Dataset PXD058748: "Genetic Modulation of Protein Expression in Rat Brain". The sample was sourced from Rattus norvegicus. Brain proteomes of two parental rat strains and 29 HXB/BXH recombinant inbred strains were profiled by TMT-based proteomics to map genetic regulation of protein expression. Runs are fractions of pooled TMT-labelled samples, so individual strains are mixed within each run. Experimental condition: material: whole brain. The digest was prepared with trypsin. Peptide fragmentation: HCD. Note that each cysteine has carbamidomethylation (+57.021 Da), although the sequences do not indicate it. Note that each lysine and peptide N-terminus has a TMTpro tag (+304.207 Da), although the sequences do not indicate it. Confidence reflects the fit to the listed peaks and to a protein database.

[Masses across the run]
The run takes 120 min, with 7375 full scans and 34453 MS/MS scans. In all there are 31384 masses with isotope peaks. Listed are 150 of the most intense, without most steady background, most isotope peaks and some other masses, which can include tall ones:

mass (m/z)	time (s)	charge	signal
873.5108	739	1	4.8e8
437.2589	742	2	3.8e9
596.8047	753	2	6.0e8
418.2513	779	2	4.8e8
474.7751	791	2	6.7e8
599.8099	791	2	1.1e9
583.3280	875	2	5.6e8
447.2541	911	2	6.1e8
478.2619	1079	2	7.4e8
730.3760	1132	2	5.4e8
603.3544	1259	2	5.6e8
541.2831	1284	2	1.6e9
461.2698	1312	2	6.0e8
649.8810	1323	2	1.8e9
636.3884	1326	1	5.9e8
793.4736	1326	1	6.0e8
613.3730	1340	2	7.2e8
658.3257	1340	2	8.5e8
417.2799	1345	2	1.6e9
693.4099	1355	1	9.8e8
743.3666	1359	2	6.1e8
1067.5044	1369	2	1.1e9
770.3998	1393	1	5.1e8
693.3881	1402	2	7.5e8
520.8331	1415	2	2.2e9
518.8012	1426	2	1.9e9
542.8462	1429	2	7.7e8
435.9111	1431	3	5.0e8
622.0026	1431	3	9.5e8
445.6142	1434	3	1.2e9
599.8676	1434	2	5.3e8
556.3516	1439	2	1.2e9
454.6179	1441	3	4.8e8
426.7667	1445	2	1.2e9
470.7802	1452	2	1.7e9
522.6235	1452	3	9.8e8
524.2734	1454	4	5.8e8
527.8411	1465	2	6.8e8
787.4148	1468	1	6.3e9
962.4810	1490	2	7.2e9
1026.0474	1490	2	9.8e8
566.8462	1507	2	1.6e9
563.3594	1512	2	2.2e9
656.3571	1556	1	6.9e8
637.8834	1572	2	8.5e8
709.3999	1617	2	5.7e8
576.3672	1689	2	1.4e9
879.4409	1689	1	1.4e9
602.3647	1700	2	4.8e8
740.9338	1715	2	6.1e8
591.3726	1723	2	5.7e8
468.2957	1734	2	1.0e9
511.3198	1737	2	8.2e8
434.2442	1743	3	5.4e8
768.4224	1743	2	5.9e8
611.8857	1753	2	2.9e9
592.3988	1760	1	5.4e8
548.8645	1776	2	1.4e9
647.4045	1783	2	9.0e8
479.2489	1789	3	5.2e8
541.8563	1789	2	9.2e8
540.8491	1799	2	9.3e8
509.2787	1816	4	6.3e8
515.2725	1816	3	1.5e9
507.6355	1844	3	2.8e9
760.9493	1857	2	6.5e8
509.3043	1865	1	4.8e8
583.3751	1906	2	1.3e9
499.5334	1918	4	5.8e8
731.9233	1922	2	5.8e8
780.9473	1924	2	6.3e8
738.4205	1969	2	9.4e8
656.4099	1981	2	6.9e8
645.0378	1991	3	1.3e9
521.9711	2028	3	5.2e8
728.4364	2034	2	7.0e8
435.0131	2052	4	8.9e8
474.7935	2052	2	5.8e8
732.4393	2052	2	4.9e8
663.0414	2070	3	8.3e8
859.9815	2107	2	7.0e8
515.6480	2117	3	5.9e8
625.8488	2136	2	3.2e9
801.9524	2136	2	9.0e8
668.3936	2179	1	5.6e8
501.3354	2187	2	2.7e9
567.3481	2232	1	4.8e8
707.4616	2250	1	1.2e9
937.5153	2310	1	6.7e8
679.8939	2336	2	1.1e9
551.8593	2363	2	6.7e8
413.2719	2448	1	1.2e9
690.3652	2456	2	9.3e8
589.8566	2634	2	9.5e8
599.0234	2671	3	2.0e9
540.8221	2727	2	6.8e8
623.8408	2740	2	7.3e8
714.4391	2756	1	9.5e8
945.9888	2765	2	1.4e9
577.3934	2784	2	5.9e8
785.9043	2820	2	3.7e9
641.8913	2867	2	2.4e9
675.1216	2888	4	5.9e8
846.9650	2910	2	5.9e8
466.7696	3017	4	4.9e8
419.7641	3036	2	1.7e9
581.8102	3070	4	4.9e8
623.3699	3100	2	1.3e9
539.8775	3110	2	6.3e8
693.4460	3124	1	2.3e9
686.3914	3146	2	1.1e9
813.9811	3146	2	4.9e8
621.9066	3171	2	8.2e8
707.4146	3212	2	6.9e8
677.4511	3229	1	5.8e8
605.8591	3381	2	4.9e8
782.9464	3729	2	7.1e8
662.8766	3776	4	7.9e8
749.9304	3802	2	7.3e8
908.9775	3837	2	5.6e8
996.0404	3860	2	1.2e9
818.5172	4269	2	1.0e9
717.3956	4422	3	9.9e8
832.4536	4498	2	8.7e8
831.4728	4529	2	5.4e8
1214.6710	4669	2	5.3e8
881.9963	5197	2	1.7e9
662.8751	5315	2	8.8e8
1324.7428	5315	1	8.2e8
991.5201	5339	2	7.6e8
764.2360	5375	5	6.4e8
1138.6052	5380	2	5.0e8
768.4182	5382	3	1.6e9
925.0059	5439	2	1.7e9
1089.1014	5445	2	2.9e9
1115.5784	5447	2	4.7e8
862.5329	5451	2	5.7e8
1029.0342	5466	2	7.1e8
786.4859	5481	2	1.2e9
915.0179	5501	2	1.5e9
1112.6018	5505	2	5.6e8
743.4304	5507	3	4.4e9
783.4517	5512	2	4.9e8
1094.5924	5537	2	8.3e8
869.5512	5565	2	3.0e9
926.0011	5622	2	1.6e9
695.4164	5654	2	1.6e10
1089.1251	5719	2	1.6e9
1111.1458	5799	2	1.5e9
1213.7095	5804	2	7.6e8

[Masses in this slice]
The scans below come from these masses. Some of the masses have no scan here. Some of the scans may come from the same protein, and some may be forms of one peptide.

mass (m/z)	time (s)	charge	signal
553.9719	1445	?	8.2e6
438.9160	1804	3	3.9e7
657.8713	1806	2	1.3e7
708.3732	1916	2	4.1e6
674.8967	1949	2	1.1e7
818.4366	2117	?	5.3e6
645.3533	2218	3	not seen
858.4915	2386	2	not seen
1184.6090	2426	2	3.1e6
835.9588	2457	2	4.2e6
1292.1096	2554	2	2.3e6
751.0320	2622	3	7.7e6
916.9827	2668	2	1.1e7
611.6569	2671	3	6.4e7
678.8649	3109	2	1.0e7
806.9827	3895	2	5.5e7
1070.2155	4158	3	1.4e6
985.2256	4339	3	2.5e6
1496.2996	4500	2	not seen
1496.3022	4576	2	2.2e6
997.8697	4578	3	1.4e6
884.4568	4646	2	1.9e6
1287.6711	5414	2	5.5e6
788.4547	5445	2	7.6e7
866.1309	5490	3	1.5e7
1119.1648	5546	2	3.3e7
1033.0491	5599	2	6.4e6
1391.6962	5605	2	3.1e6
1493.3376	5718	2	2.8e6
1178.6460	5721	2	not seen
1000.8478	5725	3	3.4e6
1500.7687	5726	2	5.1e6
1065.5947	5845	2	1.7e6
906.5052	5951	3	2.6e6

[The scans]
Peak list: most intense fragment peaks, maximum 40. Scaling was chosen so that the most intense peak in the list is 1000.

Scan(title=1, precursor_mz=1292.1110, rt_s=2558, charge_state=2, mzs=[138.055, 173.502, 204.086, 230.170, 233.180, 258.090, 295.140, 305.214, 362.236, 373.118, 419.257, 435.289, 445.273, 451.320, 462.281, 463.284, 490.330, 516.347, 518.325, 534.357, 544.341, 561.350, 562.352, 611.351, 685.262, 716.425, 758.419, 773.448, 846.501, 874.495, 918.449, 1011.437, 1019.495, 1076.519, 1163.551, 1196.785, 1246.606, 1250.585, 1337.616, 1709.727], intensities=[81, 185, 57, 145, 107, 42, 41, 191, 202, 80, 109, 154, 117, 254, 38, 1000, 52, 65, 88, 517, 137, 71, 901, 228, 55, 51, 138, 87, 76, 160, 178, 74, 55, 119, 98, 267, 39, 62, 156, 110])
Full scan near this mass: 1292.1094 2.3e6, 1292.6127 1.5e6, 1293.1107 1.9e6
First choice: GTVPGGTPCDSSSGTCFCK, almost certain, 99%
Peak annotations: y1+ 451.320, y2+ 611.351, y3+ 758.419, y4+ 918.449, y5+ 1019.495, y6+ 1076.519, y7+ 1163.551, y8+ 1250.585, y9+ 1337.616, y12+ 1709.727, y16++ 1011.437, b1+ 362.236, b2+ 463.284, b3+ 562.352, b5+ 716.425, b6+ 773.448, b7+ 874.495, b10+ 1246.606, b2-H2O+ 445.273, b3-H2O+ 544.341, a2+ 435.289, a3+ 534.357, a7+ 846.501, int. PC 258.090, int. PCD 373.118, tag ion 305.214

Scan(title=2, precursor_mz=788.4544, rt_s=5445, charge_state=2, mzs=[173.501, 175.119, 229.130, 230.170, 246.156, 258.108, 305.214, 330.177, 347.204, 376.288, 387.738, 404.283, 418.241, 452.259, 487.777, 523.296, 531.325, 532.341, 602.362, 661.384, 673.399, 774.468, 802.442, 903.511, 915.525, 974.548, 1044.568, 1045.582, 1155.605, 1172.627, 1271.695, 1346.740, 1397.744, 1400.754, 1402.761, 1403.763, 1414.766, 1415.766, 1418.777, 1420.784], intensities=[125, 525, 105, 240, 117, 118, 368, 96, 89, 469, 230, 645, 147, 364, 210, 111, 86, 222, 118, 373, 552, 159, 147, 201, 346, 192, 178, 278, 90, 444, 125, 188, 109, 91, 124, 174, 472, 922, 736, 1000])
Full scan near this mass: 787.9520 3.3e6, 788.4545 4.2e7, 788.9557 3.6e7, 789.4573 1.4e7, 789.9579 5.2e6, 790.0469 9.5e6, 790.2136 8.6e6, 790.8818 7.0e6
First choice: VQELEAALATAR, almost certain, 99%
Peak annotations: y1+ 175.119, y2+ 246.156, y3+ 347.204, y4+ 418.241, y5+ 531.325, y6+ 602.362, y7+ 673.399, y8+ 802.442, y9+ 915.525, y10+ 1044.568, y11+ 1172.627, b1+ 404.283, b2+ 532.341, b3+ 661.384, b4+ 774.468, b5+ 903.511, b6+ 974.548, b7+ 1045.582, y2-NH3+ 229.130, y3-NH3+ 330.177, y11-NH3+ 1155.605, a1+ 376.288, int. QE 258.108, tag ion 305.214

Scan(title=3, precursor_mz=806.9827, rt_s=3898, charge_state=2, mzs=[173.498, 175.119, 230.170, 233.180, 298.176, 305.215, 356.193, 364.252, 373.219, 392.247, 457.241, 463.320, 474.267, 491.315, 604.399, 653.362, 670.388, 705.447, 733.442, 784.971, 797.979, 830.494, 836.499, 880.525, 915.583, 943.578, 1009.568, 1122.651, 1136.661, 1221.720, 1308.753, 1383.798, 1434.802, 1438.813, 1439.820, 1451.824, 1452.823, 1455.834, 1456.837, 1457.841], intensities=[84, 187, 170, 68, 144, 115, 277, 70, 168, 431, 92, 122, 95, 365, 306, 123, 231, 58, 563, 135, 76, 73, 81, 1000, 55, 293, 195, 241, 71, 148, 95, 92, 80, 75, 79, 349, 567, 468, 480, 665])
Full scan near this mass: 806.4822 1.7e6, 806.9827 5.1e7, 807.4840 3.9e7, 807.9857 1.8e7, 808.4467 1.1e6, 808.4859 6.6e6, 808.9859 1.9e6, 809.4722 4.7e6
First choice: SVIEPLPVTPTR, almost certain, 99%
Peak annotations: y1+ 175.119, y3+ 373.219, y4+ 474.267, y6+ 670.388, y8+ 880.525, y9+ 1009.568, y10+ 1122.651, y11+ 1221.720, b1+ 392.247, b2+ 491.315, b3+ 604.399, b4+ 733.442, b5+ 830.494, b6+ 943.578, y3-NH3+ 356.193, y4-NH3+ 457.241, y6-NH3+ 653.362, a1+ 364.252, a2+ 463.320, a4+ 705.447, a6+ 915.583, prec-H2O++ 797.979, int. PVT 298.176, tag ion 305.215

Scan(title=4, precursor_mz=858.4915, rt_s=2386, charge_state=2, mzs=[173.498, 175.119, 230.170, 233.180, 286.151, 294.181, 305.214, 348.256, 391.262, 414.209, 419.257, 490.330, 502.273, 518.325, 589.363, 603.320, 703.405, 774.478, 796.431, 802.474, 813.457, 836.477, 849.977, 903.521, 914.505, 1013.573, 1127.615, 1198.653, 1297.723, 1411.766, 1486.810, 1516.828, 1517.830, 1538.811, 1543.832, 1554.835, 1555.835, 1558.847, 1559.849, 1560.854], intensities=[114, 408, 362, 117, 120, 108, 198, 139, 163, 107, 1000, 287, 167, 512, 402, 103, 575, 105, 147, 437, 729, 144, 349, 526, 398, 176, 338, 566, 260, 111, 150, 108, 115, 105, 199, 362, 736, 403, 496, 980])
First choice: NVANVTPLTAQQR, almost certain, 99%
Peak annotations: y1+ 175.119, y4+ 502.273, y5+ 603.320, y7+ 813.457, y8+ 914.505, y9+ 1013.573, y10+ 1127.615, y11+ 1198.653, y12+ 1297.723, b1+ 419.257, b2+ 518.325, b3+ 589.363, b4+ 703.405, b5+ 802.474, b6+ 903.521, y2-NH3+ 286.151, y3-NH3+ 414.209, y7-NH3+ 796.431, a1+ 391.262, a2+ 490.330, a5+ 774.478, prec-NH3++ 849.977, tag ion 305.214

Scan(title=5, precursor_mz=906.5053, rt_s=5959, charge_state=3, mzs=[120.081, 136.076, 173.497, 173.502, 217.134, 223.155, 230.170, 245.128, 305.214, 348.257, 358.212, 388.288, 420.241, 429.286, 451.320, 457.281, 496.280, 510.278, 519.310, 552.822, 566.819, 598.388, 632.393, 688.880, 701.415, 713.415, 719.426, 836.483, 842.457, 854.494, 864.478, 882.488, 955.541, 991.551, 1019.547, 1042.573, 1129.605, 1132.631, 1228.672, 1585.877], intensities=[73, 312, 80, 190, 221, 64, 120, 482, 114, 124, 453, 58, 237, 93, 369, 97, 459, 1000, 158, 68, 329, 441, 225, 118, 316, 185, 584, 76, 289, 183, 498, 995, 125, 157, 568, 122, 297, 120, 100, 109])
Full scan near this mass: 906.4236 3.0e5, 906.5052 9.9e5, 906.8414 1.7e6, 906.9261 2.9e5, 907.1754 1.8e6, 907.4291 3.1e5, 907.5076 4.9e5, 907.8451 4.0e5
First choice: DVLSYHIPFLVSSIEDFK, almost certain, 99%
Peak annotations: y1+ 451.320, y2+ 598.388, y3+ 713.415, y4+ 842.457, y5+ 955.541, y6+ 1042.573, y7+ 1129.605, y8+ 1228.672, y11+ 1585.877, b1+ 420.241, b2+ 519.310, b3+ 632.393, b4+ 719.426, b5+ 882.488, b6+ 1019.547, b6++ 510.278, b7+ 1132.631, b7++ 566.819, b9++ 688.880, b4-H2O+ 701.415, b5-H2O+ 864.478, a5+ 854.494, a6+ 991.551, int. PF-CO 217.134, int. PF 245.128, int. IPF 358.212, int. PFLV 457.281, immonium F 120.081, immonium Y 136.076, tag ion 305.214

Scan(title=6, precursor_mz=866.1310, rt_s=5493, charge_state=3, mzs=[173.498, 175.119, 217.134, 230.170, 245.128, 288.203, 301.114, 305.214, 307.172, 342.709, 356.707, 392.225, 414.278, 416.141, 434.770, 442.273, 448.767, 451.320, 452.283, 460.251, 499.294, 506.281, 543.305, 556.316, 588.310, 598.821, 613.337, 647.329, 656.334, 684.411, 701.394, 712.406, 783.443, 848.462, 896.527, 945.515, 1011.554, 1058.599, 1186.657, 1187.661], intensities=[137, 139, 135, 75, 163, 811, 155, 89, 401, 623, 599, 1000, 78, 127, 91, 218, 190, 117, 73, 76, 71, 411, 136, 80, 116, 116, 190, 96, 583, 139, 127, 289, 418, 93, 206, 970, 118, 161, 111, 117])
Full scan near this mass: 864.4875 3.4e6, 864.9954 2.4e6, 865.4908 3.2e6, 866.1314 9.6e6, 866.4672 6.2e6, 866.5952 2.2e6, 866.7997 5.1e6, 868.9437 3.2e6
First choice: HGGGVAIDGQDVQIPFLQGDLR, almost certain, 99%
Peak annotations: y1+ 175.119, y2+ 288.203, y4+ 460.251, y5+ 588.310, y6+ 701.394, y7+ 848.462, y8+ 945.515, y9+ 1058.599, y10+ 1186.657, b1+ 442.273, b2+ 499.294, b3+ 556.316, b4+ 613.337, b4++ 307.172, b5+ 712.406, b5++ 356.707, b6+ 783.443, b6++ 392.225, b7+ 896.527, b7++ 448.767, b8+ 1011.554, b8++ 506.281, b10++ 598.821, b11++ 656.334, b11-H2O++ 647.329, a1+ 414.278, a5+ 684.411, int. PF-CO 217.134, int. PF 245.128, int. DGQ 301.114, int. DGQD 416.141, tag ion 305.214, y10+ isotope 1187.661

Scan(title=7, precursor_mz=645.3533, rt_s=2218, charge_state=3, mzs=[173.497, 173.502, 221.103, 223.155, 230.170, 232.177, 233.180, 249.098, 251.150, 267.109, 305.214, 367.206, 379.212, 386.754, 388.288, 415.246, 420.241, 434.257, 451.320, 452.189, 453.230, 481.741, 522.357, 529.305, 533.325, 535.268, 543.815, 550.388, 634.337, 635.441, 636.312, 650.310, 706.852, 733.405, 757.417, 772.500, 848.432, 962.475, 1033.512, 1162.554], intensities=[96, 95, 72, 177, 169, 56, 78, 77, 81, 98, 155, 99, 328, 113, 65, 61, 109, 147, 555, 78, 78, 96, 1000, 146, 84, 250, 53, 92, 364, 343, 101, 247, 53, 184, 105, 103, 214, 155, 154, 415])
First choice: DDVVDGGAEHIAK, almost certain, 99%
Peak annotations: y1+ 451.320, y2+ 522.357, y3+ 635.441, y4+ 772.500, y4++ 386.754, y8++ 543.815, b1+ 420.241, b2+ 535.268, b3+ 634.337, b4+ 733.405, b5+ 848.432, b7+ 962.475, b8+ 1033.512, b9+ 1162.554, b10++ 650.310, b11++ 706.852, int. HI-CO 223.155, int. EH-H2O 249.098, int. HI 251.150, int. EH 267.109, tag ion 305.214

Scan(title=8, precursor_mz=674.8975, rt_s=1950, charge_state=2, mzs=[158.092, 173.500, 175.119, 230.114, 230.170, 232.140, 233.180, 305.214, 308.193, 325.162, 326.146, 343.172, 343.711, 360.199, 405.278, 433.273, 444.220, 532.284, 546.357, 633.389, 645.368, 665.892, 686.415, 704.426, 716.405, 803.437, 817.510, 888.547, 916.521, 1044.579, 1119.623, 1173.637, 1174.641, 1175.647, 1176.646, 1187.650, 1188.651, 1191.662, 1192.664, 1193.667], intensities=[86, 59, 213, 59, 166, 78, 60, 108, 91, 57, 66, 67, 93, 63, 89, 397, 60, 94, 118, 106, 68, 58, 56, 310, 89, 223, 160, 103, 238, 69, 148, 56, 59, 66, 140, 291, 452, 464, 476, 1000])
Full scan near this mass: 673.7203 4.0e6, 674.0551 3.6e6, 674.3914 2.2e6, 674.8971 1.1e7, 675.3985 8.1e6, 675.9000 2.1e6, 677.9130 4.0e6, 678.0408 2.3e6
First choice: QISAIATQGR, almost certain, 99%
Peak annotations: y1+ 175.119, y2+ 232.140, y3+ 360.199, y5+ 532.284, y6+ 645.368, y7+ 716.405, y8+ 803.437, y9+ 916.521, b1+ 433.273, b2+ 546.357, b3+ 633.389, b4+ 704.426, b5+ 817.510, b6+ 888.547, y1-NH3+ 158.092, y3-NH3+ 343.172, y4-NH3+ 444.220, b4-H2O+ 686.415, a1+ 405.278, prec-H2O++ 665.892, int. TQ 230.114, tag ion 305.214

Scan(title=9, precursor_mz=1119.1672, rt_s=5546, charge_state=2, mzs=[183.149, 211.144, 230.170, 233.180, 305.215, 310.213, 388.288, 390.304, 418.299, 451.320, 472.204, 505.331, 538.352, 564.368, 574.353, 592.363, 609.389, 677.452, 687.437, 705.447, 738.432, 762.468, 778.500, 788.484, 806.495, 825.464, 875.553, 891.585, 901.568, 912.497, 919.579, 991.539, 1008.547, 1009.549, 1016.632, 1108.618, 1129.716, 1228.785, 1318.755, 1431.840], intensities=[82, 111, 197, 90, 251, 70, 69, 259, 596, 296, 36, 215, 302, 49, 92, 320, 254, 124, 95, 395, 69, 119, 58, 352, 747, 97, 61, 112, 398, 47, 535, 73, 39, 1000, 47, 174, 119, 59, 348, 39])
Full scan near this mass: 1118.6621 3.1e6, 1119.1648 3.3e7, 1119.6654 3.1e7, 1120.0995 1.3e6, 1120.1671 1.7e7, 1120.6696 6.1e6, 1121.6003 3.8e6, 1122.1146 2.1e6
First choice: ISSLTLPIVPSSEASK, almost certain, 99%
Peak annotations: y1+ 451.320, y2+ 538.352, y3+ 609.389, y4+ 738.432, y5+ 825.464, y6+ 912.497, y7+ 1009.549, y8+ 1108.618, y10+ 1318.755, y11+ 1431.840, b1+ 418.299, b2+ 505.331, b3+ 592.363, b4+ 705.447, b5+ 806.495, b6+ 919.579, b7+ 1016.632, b8+ 1129.716, b9+ 1228.785, y7-H2O+ 991.539, b3-H2O+ 574.353, b4-H2O+ 687.437, b5-H2O+ 788.484, b6-H2O+ 901.568, a1+ 390.304, a3+ 564.368, a4+ 677.452, a5+ 778.500, a6+ 891.585, int. LP-CO 183.149, int. LP 211.144, int. PIV 310.213, int. PSSEA 472.204, tag ion 305.215

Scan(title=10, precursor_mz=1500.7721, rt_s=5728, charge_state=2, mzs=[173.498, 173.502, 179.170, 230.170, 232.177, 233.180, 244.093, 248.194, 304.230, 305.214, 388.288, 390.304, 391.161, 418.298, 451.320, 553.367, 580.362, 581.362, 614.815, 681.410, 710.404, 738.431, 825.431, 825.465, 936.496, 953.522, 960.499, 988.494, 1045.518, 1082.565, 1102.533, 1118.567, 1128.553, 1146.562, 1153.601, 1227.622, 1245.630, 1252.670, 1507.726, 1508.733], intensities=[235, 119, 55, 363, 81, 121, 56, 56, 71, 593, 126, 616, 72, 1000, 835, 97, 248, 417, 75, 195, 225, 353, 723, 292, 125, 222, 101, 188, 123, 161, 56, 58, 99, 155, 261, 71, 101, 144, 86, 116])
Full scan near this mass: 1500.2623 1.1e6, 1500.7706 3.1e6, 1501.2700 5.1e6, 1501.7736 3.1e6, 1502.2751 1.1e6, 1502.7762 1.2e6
First choice: IYEDYGTVFDQLVAEQSGTEK, almost certain, 99%
Peak annotations: y1+ 451.320, y2+ 580.362, y3+ 681.410, y4+ 738.431, y5+ 825.465, y6+ 953.522, y7+ 1082.565, y8+ 1153.601, y9+ 1252.670, b1+ 418.298, b2+ 581.362, b3+ 710.404, b4+ 825.431, b5+ 988.494, b6+ 1045.518, b7+ 1146.562, b8+ 1245.630, b10+ 1507.726, y6-NH3+ 936.496, b7-H2O+ 1128.553, b8-H2O+ 1227.622, a1+ 390.304, a2+ 553.367, a5+ 960.499, a7+ 1118.567, int. DQ 244.093, int. FDQ 391.161, tag ion 305.214, b10+ isotope 1508.733

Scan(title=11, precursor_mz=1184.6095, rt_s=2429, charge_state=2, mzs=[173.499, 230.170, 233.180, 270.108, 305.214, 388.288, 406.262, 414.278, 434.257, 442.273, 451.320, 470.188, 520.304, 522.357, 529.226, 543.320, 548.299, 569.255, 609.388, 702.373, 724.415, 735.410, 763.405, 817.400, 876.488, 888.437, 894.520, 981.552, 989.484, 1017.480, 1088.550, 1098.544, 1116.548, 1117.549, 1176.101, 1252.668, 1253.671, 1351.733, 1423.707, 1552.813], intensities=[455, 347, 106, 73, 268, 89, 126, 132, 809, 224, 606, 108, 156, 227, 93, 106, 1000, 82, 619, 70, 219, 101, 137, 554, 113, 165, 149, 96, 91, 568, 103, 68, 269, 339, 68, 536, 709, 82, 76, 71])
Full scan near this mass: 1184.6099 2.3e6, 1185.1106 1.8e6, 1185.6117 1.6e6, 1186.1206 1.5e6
First choice: ENPGDAEVPSSSGIDSAK, almost certain, 99%
Peak annotations: y1+ 451.320, y2+ 522.357, y3+ 609.388, y4+ 724.415, y6+ 894.520, y7+ 981.552, y10+ 1252.668, y11+ 1351.733, b1+ 434.257, b2+ 548.299, b4+ 702.373, b5+ 817.400, b6+ 888.437, b7+ 1017.480, b8+ 1116.548, b8-H2O+ 1098.544, a1+ 406.262, a2+ 520.304, a7+ 989.484, a8+ 1088.550, prec-NH3++ 1176.101, int. PGD 270.108, int. PGDAE 470.188, int. PGDAEV 569.255, tag ion 305.214, b8+ isotope 1117.549, y10+ isotope 1253.671

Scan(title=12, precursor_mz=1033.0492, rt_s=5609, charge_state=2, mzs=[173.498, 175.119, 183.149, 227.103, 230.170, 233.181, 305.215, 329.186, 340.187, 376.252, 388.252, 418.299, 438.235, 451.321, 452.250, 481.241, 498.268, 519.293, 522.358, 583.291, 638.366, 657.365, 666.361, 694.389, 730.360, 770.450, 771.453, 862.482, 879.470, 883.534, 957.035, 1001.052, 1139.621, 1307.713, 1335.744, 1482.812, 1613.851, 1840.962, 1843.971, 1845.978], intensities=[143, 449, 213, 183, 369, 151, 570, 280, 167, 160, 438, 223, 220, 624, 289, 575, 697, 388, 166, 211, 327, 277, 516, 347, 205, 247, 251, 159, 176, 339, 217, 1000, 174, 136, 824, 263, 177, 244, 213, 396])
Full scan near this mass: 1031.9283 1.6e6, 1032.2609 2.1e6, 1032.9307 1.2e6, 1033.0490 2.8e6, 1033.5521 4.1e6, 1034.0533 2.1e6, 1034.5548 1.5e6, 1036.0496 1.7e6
First choice: M(+15.99)MFPVFLGQPVPPER, almost certain, 99%
Peak annotations: y1+ 175.119, y4+ 498.268, y6+ 694.389, y8+ 879.470, y10+ 1139.621, y12+ 1335.744, y13+ 1482.812, y14+ 1613.851, b1+ 452.250, b2+ 583.291, b3+ 730.360, y4-NH3+ 481.241, b2-CH4SO+ 519.293, b3-CH4SO+ 666.361, b5-CH4SO+ 862.482, b9-CH4SO+ 1307.713, prec-CH4SO++ 1001.052, tag ion 305.215

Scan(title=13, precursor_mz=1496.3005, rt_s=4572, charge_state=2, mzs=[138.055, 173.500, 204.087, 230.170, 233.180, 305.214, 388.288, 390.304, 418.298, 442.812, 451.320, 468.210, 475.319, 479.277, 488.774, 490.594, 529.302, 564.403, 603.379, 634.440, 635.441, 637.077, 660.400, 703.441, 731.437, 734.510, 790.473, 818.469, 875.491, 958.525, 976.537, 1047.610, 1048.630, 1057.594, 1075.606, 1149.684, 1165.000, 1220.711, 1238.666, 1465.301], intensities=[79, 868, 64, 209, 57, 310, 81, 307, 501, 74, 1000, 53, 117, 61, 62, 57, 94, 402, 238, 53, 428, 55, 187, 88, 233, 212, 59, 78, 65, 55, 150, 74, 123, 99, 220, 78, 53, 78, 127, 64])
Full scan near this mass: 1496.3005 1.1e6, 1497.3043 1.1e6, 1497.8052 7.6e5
First choice: IGQGASGTVYTAM(+15.99)DVATGQEVAIK, almost certain, 99%
Peak annotations: y1+ 451.320, y2+ 564.403, y3+ 635.441, y4+ 734.510, y7+ 1048.630, y8+ 1149.684, y9+ 1220.711, b1+ 418.298, b2+ 475.319, b3+ 603.379, b4+ 660.400, b5+ 731.437, b6+ 818.469, b7+ 875.491, b8+ 976.537, b9+ 1075.606, b10+ 1238.666, b8-H2O+ 958.525, b9-H2O+ 1057.594, a1+ 390.304, a5+ 703.441, a6+ 790.473, a9+ 1047.610, tag ion 305.214

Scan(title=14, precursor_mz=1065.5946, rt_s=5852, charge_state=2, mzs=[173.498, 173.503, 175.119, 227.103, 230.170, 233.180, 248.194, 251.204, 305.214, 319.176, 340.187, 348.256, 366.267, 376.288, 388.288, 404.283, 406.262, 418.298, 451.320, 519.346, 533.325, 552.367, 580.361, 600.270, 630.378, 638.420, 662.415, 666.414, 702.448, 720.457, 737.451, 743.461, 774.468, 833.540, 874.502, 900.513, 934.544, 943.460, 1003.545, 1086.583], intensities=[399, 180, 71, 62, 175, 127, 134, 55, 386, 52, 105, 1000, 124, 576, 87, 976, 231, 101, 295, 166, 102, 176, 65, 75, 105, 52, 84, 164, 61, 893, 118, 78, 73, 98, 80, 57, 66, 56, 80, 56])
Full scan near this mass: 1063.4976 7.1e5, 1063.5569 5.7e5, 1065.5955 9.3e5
First choice: VPELMEM(+15.99)FLPATK, almost certain, 98%
Peak annotations: y1+ 451.320, y2+ 552.367, y4+ 720.457, y5+ 833.540, b1+ 404.283, b3+ 630.378, b4+ 743.461, b5+ 874.502, b6+ 1003.545, y4-H2O+ 702.448, b7-CH4SO+ 1086.583, a1+ 376.288, int. PE 227.103, int. PEL 340.187, int. PELME 600.270, tag ion 305.214

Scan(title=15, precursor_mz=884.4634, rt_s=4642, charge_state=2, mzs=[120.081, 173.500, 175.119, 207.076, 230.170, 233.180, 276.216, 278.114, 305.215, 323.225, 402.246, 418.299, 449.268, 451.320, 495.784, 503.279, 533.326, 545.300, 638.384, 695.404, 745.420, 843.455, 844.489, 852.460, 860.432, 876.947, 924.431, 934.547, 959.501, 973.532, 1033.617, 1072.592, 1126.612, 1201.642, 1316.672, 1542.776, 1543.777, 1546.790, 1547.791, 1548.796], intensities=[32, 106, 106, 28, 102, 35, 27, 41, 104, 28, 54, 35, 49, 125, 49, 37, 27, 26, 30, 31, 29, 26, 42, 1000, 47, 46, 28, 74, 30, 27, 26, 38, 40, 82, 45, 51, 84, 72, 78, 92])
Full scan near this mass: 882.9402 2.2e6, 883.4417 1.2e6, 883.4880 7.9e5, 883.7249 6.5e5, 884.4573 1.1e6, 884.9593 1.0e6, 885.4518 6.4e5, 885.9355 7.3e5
First choice: M(+15.99)DEVEVLTENLR, highly likely, 90%
Peak annotations: y1+ 175.119, y3+ 402.246, y6+ 745.420, y7+ 844.489, y8+ 973.532, y9+ 1072.592, y10+ 1201.642, y11+ 1316.672, b5+ 924.431, b2-CH4SO+ 503.279, b5-CH4SO+ 860.432, b6-CH4SO+ 959.501, prec-CH4SO++ 852.460, tag ion 305.215

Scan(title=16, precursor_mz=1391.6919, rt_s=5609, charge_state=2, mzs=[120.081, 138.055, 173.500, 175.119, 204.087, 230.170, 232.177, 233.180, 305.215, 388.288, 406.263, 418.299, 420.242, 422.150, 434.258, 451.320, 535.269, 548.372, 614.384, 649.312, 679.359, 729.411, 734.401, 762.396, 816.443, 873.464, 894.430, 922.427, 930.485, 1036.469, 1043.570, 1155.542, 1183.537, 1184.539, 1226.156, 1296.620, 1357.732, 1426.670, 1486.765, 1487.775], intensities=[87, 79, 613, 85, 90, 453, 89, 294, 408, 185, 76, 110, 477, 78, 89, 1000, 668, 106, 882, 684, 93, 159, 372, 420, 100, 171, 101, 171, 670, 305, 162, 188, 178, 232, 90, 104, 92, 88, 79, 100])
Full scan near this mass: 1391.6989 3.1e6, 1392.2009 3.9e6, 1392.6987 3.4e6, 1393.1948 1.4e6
First choice: DDNICNFLEGGSLIGGSDYK, almost certain, 99%
Peak annotations: y1+ 451.320, y2+ 614.384, y3+ 729.411, y4+ 816.443, y5+ 873.464, y6+ 930.485, y7+ 1043.570, y11+ 1357.732, y12+ 1486.765, b1+ 420.242, b2+ 535.269, b3+ 649.312, b4+ 762.396, b5+ 922.427, b6+ 1036.469, b7+ 1183.537, b8+ 1296.620, a4+ 734.401, a5+ 894.430, a7+ 1155.542, int. CNF 422.150, immonium F 120.081, tag ion 305.215, b7+ isotope 1184.539, y12+ isotope 1487.775

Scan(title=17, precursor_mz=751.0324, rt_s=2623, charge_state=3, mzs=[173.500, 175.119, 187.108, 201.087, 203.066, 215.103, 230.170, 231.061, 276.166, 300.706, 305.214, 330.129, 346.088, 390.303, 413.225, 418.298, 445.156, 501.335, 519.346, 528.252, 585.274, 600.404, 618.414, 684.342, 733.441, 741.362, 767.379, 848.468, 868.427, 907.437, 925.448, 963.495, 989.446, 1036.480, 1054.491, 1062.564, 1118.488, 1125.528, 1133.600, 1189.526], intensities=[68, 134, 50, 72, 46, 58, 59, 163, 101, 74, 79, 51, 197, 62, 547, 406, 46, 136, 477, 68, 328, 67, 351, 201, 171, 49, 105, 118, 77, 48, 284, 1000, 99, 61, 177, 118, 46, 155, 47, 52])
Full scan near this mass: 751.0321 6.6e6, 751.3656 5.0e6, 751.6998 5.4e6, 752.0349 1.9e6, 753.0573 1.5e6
First choice: LTVDDDVAEGTM(+15.99)VGDHTR, almost certain, 99%
Peak annotations: y1+ 175.119, y2+ 276.166, y3+ 413.225, y4+ 528.252, y5+ 585.274, y6+ 684.342, y9+ 989.446, y10+ 1118.488, y11+ 1189.526, b1+ 418.298, b2+ 519.346, b3+ 618.414, b4+ 733.441, b5+ 848.468, b6+ 963.495, b7+ 1062.564, b8+ 1133.600, y7-CH4SO+ 767.379, y8-CH4SO+ 868.427, y9-CH4SO+ 925.448, y10-CH4SO+ 1054.491, y11-CH4SO+ 1125.528, b2-H2O+ 501.335, b3-H2O+ 600.404, a1+ 390.303, int. VD-CO 187.108, int. AE 201.087, int. DD-CO 203.066, int. VD 215.103, int. DD 231.061, int. VDD 330.129, int. DDD 346.088, int. VDDD 445.156, tag ion 305.214

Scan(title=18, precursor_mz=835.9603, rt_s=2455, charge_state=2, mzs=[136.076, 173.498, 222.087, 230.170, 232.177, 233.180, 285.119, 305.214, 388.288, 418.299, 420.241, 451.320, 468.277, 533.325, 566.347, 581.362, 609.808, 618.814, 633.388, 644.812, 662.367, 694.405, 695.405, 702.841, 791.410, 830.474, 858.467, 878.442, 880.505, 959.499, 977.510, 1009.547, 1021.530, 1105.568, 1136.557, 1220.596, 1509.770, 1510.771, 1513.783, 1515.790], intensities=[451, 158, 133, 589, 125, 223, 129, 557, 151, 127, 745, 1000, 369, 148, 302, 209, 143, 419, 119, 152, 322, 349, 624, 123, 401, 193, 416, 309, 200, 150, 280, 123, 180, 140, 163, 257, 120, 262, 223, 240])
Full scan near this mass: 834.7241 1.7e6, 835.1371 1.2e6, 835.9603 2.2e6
First choice: DLEESVQDK, almost certain, 99%
Peak annotations: y1+ 451.320, y2+ 566.347, y3+ 694.405, y5+ 880.505, y6+ 1009.547, b1+ 420.241, b2+ 533.325, b3+ 662.367, b4+ 791.410, b5+ 878.442, b6+ 977.510, b7+ 1105.568, b8+ 1220.596, b6-H2O+ 959.499, tag ion 305.214

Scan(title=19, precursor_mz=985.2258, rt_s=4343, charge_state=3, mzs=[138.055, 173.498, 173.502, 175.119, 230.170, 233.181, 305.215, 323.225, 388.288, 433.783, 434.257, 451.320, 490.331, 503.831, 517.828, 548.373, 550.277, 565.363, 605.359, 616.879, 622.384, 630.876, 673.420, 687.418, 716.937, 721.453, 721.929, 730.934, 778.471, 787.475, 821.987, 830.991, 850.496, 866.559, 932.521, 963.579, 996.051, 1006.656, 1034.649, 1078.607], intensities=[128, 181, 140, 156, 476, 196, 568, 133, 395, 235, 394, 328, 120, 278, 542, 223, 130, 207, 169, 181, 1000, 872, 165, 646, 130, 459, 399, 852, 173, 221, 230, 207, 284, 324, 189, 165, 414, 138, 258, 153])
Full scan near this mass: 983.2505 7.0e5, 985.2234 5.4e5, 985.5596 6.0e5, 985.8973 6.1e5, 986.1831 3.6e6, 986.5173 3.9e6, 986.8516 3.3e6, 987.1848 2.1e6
First choice: EKPAPELSLSSQDLEVGKN, almost certain, 99%
Peak annotations: y2+ 565.363, y3+ 622.384, y4+ 721.453, y5+ 850.496, y6+ 963.579, y7+ 1078.607, b1+ 434.257, b2+ 866.559, b2++ 433.783, b4+ 1034.649, b4++ 517.828, b6++ 630.876, b7++ 687.418, b8++ 730.934, b9++ 787.475, b10++ 830.991, b13++ 996.051, y3-NH3+ 605.359, b8-H2O++ 721.929, b9-H2O++ 778.471, b10-H2O++ 821.987, a4+ 1006.656, int. GK 490.331, tag ion 305.215

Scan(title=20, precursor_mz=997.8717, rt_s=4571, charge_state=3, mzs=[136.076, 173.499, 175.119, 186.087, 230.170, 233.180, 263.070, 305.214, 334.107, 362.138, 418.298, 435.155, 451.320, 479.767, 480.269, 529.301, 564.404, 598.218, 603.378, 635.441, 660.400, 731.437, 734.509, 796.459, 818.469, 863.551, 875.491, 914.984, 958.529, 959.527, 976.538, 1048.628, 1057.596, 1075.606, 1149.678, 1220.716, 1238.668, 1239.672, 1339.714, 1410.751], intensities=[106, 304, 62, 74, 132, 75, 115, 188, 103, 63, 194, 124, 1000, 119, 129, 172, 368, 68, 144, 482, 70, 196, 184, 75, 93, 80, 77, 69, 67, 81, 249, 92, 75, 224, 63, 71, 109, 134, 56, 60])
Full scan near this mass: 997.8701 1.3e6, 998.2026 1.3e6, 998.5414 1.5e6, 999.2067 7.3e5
The same neutral mass as scan 13, in a different charge state and at about the same time. The peaks in common include that scan's b10+, y1+, y2+, y3+, y4+, y7+, y8+ and y9+.
First choice: IGQGASGTVYTAM(+15.99)DVATGQEVAIK, almost certain, 99%
Peak annotations: y1+ 451.320, y2+ 564.404, y3+ 635.441, y4+ 734.509, y5+ 863.551, y7+ 1048.628, y8+ 1149.678, y9+ 1220.716, b1+ 418.298, b3+ 603.378, b4+ 660.400, b5+ 731.437, b6+ 818.469, b7+ 875.491, b8+ 976.538, b9+ 1075.606, b10+ 1238.668, b11+ 1339.714, b12+ 1410.751, b8-H2O+ 958.529, b9-H2O+ 1057.596, int. GQ 186.087, int. M(+15.99)D 263.070, int. AM(+15.99)D 334.107, int. M(+15.99)DV 362.138, int. TAM(+15.99)D 435.155, immonium Y 136.076, tag ion 305.214, b8-H2O+ isotope 959.527, b10+ isotope 1239.672

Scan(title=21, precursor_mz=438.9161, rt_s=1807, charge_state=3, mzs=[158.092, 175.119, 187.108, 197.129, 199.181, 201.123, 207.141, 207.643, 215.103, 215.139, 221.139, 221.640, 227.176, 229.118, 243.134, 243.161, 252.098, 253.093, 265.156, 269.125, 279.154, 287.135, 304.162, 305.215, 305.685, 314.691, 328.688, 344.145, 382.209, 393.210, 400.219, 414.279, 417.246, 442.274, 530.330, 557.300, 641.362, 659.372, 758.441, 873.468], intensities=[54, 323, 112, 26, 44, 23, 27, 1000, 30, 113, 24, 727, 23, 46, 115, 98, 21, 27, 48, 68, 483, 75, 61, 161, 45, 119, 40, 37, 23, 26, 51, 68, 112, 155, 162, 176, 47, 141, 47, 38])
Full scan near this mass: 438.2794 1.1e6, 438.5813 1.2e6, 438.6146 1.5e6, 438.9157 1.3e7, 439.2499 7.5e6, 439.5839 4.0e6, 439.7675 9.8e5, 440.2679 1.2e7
First choice: HDVELLER, almost certain, 99%
Peak annotations: y1+ 175.119, y2+ 304.162, y3+ 417.246, y4+ 530.330, y5+ 659.372, y6+ 758.441, y7+ 873.468, b1+ 442.274, b1++ 221.640, b2+ 557.300, b2++ 279.154, b3++ 328.688, b4++ 393.210, y1-NH3+ 158.092, y2-NH3+ 287.135, y3-NH3+ 400.219, y5-H2O+ 641.362, a1+ 414.279, int. DV-CO 187.108, int. LL-CO 199.181, int. VE-CO 201.123, int. DV 215.103, int. EL-CO 215.139, int. LL 227.176, int. VE 229.118, int. EL 243.134, int. DVE 344.145, tag ion 305.215

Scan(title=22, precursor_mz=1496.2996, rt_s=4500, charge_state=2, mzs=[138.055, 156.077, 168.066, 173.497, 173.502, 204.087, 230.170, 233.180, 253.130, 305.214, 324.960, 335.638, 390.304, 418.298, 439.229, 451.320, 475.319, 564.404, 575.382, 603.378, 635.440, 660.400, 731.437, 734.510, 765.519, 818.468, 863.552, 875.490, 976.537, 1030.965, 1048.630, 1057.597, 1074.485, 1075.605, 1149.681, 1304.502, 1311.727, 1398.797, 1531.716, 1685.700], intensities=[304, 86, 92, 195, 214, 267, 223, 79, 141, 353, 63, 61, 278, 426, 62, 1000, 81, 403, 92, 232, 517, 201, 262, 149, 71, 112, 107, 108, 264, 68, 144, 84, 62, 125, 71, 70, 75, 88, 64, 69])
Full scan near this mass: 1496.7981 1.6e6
Same precursor as scan 13. Shared peaks include scan 13's b8+, b9+, y1+, y2+, y3+, y4+, y7+ and y8+.
First choice: IGQGASGTVYTAM(+15.99)DVATGQEVAIK, almost certain, 99%
Peak annotations: y1+ 451.320, y2+ 564.404, y3+ 635.440, y4+ 734.510, y5+ 863.552, y7+ 1048.630, y8+ 1149.681, b1+ 418.298, b2+ 475.319, b3+ 603.378, b4+ 660.400, b5+ 731.437, b6+ 818.468, b7+ 875.490, b8+ 976.537, b9+ 1075.605, b9-H2O+ 1057.597, a1+ 390.304, a3+ 575.382, tag ion 305.214

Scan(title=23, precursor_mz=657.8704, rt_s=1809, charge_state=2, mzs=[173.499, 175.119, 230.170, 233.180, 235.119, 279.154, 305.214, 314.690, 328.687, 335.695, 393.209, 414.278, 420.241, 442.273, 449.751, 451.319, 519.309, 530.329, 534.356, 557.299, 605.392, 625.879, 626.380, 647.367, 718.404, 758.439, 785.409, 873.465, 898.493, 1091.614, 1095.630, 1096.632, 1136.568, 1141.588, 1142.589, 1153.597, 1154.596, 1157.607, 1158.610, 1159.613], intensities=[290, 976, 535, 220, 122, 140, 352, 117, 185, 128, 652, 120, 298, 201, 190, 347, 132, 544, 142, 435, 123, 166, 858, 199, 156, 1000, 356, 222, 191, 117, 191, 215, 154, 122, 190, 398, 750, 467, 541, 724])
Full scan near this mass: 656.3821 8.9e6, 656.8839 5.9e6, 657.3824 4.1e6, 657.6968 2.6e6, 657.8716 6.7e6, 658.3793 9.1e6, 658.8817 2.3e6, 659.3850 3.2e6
The same neutral mass as scan 21, at another charge and at about the same time. Shared peaks include scan 21's b1+, b2+, b4++, y1+, y4+, y6+ and y7+.
First choice: HDVELLER, highly likely, 95%
Peak annotations: y1+ 175.119, y4+ 530.329, y6+ 758.439, y7+ 873.465, b1+ 442.273, b2+ 557.299, b4+ 785.409, b4++ 393.209, b5+ 898.493, b5++ 449.751, a1+ 414.278, tag ion 305.214

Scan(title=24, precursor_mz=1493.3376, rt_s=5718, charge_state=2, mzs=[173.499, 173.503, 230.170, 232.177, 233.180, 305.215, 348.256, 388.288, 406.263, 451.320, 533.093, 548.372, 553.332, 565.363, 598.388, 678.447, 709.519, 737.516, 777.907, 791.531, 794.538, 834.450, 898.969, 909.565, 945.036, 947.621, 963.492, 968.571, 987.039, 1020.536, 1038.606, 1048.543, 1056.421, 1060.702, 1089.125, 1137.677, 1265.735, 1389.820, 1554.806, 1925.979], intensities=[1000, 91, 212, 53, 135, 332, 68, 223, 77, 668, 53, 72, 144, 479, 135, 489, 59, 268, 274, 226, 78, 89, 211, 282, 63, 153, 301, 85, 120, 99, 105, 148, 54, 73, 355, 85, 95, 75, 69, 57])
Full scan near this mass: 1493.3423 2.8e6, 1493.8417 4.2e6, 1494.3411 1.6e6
First choice: KGDEVQCEIEELGVIINK, almost certain, 99%
Peak annotations: y1+ 451.320, y2+ 565.363, y3+ 678.447, y4+ 791.531, y6+ 947.621, y7+ 1060.702, b1+ 737.516, b2+ 794.538, b3+ 909.565, b4+ 1038.606, b5+ 1137.677, b6+ 1265.735, b8+ 1554.806, b9++ 834.450, b10++ 898.969, b11+ 1925.979, b11++ 963.492, b13++ 1048.543, a1+ 709.519, tag ion 305.215

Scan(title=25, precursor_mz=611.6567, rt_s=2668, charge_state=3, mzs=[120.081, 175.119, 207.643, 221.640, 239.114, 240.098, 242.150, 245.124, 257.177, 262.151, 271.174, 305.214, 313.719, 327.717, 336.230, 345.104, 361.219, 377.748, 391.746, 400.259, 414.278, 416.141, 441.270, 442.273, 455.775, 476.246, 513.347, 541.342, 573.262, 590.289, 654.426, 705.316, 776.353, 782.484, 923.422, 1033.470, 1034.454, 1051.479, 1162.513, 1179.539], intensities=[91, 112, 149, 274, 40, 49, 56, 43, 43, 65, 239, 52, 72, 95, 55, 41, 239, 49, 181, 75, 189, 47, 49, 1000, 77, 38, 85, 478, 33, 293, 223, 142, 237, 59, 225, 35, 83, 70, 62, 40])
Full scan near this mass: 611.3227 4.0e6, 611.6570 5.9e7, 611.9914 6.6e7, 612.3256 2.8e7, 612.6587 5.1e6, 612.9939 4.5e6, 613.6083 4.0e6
First choice: HVLQQFADNDVSR, almost certain, 99%
Peak annotations: y1+ 175.119, y2+ 262.151, y3+ 361.219, y4+ 476.246, y5+ 590.289, y6+ 705.316, y7+ 776.353, y8+ 923.422, y9+ 1051.479, y10+ 1179.539, b1+ 442.273, b1++ 221.640, b2+ 541.342, b2++ 271.174, b3+ 654.426, b3++ 327.717, b4+ 782.484, b4++ 391.746, b5++ 455.775, y2-NH3+ 245.124, y5-NH3+ 573.262, y9-H2O+ 1033.470, y9-NH3+ 1034.454, y10-NH3+ 1162.513, a1+ 414.278, a2+ 513.347, int. LQ 242.150, int. DND 345.104, int. ADND 416.141, immonium F 120.081, tag ion 305.214

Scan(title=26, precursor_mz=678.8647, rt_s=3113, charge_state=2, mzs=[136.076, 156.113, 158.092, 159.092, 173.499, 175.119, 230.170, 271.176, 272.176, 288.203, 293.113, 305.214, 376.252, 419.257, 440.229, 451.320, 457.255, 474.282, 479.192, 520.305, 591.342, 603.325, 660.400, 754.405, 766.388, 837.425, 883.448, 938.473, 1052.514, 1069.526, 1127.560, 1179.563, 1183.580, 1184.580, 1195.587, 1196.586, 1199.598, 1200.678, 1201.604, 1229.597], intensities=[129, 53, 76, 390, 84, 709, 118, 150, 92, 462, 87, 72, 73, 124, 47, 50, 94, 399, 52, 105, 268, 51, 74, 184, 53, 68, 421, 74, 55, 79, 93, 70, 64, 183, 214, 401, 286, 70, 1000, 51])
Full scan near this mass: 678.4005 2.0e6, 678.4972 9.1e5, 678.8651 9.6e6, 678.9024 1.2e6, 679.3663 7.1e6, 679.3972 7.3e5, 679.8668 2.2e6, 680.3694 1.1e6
First choice: NTAYEWIR, almost certain, 99%
Peak annotations: y1+ 175.119, y2+ 288.203, y3+ 474.282, y4+ 603.325, y5+ 766.388, y6+ 837.425, y7+ 938.473, b1+ 419.257, b2+ 520.305, b3+ 591.342, b4+ 754.405, b5+ 883.448, b6+ 1069.526, y1-NH3+ 158.092, y2-NH3+ 271.176, y3-NH3+ 457.255, int. YE 293.113, int. YEW 479.192, immonium Y 136.076, immonium W 159.092, tag ion 305.214

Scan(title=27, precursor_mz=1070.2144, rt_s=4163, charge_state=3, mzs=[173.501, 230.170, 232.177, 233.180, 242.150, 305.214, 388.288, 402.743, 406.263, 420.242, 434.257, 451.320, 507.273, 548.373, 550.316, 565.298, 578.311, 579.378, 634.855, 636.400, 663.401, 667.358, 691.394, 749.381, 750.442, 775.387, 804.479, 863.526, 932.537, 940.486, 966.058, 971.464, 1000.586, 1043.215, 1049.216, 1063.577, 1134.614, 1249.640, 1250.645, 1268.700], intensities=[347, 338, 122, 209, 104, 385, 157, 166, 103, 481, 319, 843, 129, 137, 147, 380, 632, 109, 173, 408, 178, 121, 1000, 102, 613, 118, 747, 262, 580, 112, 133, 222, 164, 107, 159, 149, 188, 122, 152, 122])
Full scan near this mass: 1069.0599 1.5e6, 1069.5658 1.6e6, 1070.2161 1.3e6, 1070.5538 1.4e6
First choice: DSALIQMADGNQSQLAM(+15.99)NHLNGQK, almost certain, 99%
Peak annotations: y1+ 451.320, y2+ 579.378, y3+ 636.400, y4+ 750.442, y5+ 863.526, y6+ 1000.586, b1+ 420.242, b2+ 507.273, b3+ 578.311, b4+ 691.394, b5+ 804.479, b6+ 932.537, b7+ 1063.577, b8+ 1134.614, b9+ 1249.640, y9-CH4SO+ 1268.700, a3+ 550.316, a4+ 663.401, int. IQ 242.150, tag ion 305.214, b9+ isotope 1250.645

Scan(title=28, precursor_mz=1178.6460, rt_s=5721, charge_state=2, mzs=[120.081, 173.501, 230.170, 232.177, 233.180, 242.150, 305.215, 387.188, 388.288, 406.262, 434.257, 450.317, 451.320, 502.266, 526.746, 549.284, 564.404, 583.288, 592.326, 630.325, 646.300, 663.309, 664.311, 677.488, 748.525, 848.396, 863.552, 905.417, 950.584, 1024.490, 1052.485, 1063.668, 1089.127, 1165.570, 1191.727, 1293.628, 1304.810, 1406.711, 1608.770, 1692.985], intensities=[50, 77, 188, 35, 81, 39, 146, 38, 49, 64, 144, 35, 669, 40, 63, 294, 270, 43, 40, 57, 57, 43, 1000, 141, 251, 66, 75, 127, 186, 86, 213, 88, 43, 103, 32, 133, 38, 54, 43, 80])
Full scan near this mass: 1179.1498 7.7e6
First choice: EDDPSGFLQISDALIK, almost certain, 99%
Peak annotations: y1+ 451.320, y2+ 564.404, y3+ 677.488, y4+ 748.525, y5+ 863.552, y6+ 950.584, y7+ 1063.668, y8+ 1191.727, y9+ 1304.810, y13+ 1692.985, b1+ 434.257, b2+ 549.284, b3+ 664.311, b5+ 848.396, b6+ 905.417, b7+ 1052.485, b8+ 1165.570, b9+ 1293.628, b10+ 1406.711, b12+ 1608.770, b3-H2O+ 646.300, a1+ 406.262, a7+ 1024.490, int. LQ 242.150, int. ISDA 387.188, int. PSGFL 502.266, int. PSGFLQ 630.325, immonium F 120.081, tag ion 305.215

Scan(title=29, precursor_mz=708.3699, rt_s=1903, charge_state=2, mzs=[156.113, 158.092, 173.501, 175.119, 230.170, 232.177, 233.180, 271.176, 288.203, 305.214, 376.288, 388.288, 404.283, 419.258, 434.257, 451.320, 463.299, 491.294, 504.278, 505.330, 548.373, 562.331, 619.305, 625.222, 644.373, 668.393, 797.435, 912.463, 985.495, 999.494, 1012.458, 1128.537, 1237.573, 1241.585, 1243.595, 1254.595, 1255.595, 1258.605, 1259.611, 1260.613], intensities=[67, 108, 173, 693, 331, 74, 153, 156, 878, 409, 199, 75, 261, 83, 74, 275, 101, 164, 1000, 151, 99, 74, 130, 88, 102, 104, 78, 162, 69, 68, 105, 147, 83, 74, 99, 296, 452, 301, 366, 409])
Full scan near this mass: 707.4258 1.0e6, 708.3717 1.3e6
First choice: VTYEDSEIR, almost certain, 99%
Peak annotations: y1+ 175.119, y2+ 288.203, y4+ 504.278, y5+ 619.305, y8+ 1012.458, b1+ 404.283, b2+ 505.330, b3+ 668.393, b4+ 797.435, b5+ 912.463, b6+ 999.494, b7+ 1128.537, y1-NH3+ 158.092, y2-NH3+ 271.176, a1+ 376.288, tag ion 305.214

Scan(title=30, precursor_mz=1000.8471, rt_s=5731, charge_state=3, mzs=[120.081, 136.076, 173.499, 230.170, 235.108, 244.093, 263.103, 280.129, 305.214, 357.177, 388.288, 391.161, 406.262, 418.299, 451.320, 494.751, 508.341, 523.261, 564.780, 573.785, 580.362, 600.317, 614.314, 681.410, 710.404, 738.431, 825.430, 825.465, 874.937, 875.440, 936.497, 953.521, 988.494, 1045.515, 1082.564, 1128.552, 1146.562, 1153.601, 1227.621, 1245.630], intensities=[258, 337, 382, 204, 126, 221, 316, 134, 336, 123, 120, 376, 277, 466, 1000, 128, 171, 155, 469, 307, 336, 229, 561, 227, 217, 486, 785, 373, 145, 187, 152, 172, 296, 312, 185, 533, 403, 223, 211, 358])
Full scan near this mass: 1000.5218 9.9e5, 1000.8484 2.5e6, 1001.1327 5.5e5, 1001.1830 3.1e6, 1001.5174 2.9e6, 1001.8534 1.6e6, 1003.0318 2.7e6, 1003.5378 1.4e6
Same neutral mass as scan 10, in a different charge state and at about the same time. The peaks in common include that scan's y1+, y2+, y3+, y4+, y5+, y6+, y7+ and y8+.
First choice: IYEDYGTVFDQLVAEQSGTEK, almost certain, 99%
Peak annotations: y1+ 451.320, y2+ 580.362, y3+ 681.410, y4+ 738.431, y5+ 825.465, y6+ 953.521, y7+ 1082.564, y8+ 1153.601, b1+ 418.299, b3+ 710.404, b4+ 825.430, b5+ 988.494, b6+ 1045.515, b7+ 1146.562, b8+ 1245.630, y6-NH3+ 936.497, b7-H2O+ 1128.552, b8-H2O+ 1227.621, int. FD-CO 235.108, int. DQ 244.093, int. FD 263.103, int. DQL 357.177, int. FDQ 391.161, immonium F 120.081, immonium Y 136.076, tag ion 305.214

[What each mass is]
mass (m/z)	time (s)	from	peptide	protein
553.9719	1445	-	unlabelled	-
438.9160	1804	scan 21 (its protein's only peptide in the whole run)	HDVELLER	Asphd2 (rests on one peptide)
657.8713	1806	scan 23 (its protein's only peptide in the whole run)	HDVELLER	Asphd2 (rests on one peptide)
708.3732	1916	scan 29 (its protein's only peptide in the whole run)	VTYEDSEIR	Gpr22 (rests on one peptide)
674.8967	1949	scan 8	QISAIATQGR	Cntnap2
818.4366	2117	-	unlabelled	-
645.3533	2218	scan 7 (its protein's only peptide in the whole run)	DDVVDGGAEHIAK	Lias (rests on one peptide)
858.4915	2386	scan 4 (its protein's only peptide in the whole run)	NVANVTPLTAQQR	Mybbp1a (rests on one peptide)
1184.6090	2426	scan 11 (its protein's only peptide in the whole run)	ENPGDAEVPSSSGIDSAK	Gtf3c3 (rests on one peptide)
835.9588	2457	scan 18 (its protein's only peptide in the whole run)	DLEESVQDK	Satb1 (rests on one peptide)
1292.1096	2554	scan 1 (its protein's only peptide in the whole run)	GTVPGGTPCDSSSGTCFCK	Lamb2 (rests on one peptide)
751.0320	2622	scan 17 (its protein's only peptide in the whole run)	LTVDDDVAEGTM(+15.99)VGDHTR	RCG20754, isoform CRA_a (A6JEB7) (rests on one peptide)
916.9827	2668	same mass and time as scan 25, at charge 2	HVLQQFADNDVSR	Hsd17b4
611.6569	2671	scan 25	HVLQQFADNDVSR	Hsd17b4
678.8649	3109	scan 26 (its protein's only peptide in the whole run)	NTAYEWIR	Fam114a2 (rests on one peptide)
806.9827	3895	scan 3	SVIEPLPVTPTR	Pak1
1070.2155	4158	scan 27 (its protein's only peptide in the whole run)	DSALIQMADGNQSQLAM(+15.99)NHLNGQK	Ptbp2 (rests on one peptide)
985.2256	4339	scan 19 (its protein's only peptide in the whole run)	EKPAPELSLSSQDLEVGKN	Dffa (rests on one peptide)
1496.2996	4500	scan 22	IGQGASGTVYTAM(+15.99)DVATGQEVAIK	Pak1
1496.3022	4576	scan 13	IGQGASGTVYTAM(+15.99)DVATGQEVAIK	Pak1
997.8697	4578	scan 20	IGQGASGTVYTAM(+15.99)DVATGQEVAIK	Pak1
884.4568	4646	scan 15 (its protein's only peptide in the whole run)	M(+15.99)DEVEVLTENLR	Rbsn (rests on one peptide)
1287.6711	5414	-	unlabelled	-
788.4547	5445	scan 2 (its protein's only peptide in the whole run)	VQELEAALATAR	Calcoco1 (rests on one peptide)
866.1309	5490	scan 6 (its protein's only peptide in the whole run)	HGGGVAIDGQDVQIPFLQGDLR	Vwf (rests on one peptide)
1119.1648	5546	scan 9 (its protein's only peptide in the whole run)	ISSLTLPIVPSSEASK	Gabra6 (rests on one peptide)
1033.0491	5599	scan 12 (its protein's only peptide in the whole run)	M(+15.99)MFPVFLGQPVPPER	Gstt3 (rests on one peptide)
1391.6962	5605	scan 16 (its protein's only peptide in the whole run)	DDNICNFLEGGSLIGGSDYK	Ap3s2 (rests on one peptide)
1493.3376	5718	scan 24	KGDEVQCEIEELGVIINK	Fahd2a
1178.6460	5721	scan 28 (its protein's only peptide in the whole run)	EDDPSGFLQISDALIK	Trim67 (rests on one peptide)
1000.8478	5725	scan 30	IYEDYGTVFDQLVAEQSGTEK	Tiam2
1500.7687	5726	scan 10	IYEDYGTVFDQLVAEQSGTEK	Tiam2
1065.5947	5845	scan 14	VPELMEM(+15.99)FLPATK	Ap1g1
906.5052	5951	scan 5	DVLSYHIPFLVSSIEDFK	Nckap1

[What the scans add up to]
- Scans 3, 13, 20 and 22: 2 peptides of Serine/threonine-protein kinase PAK 1 (Pak1, P35465). These scans cover residues 203-214 and 275-298 of its 544 residues.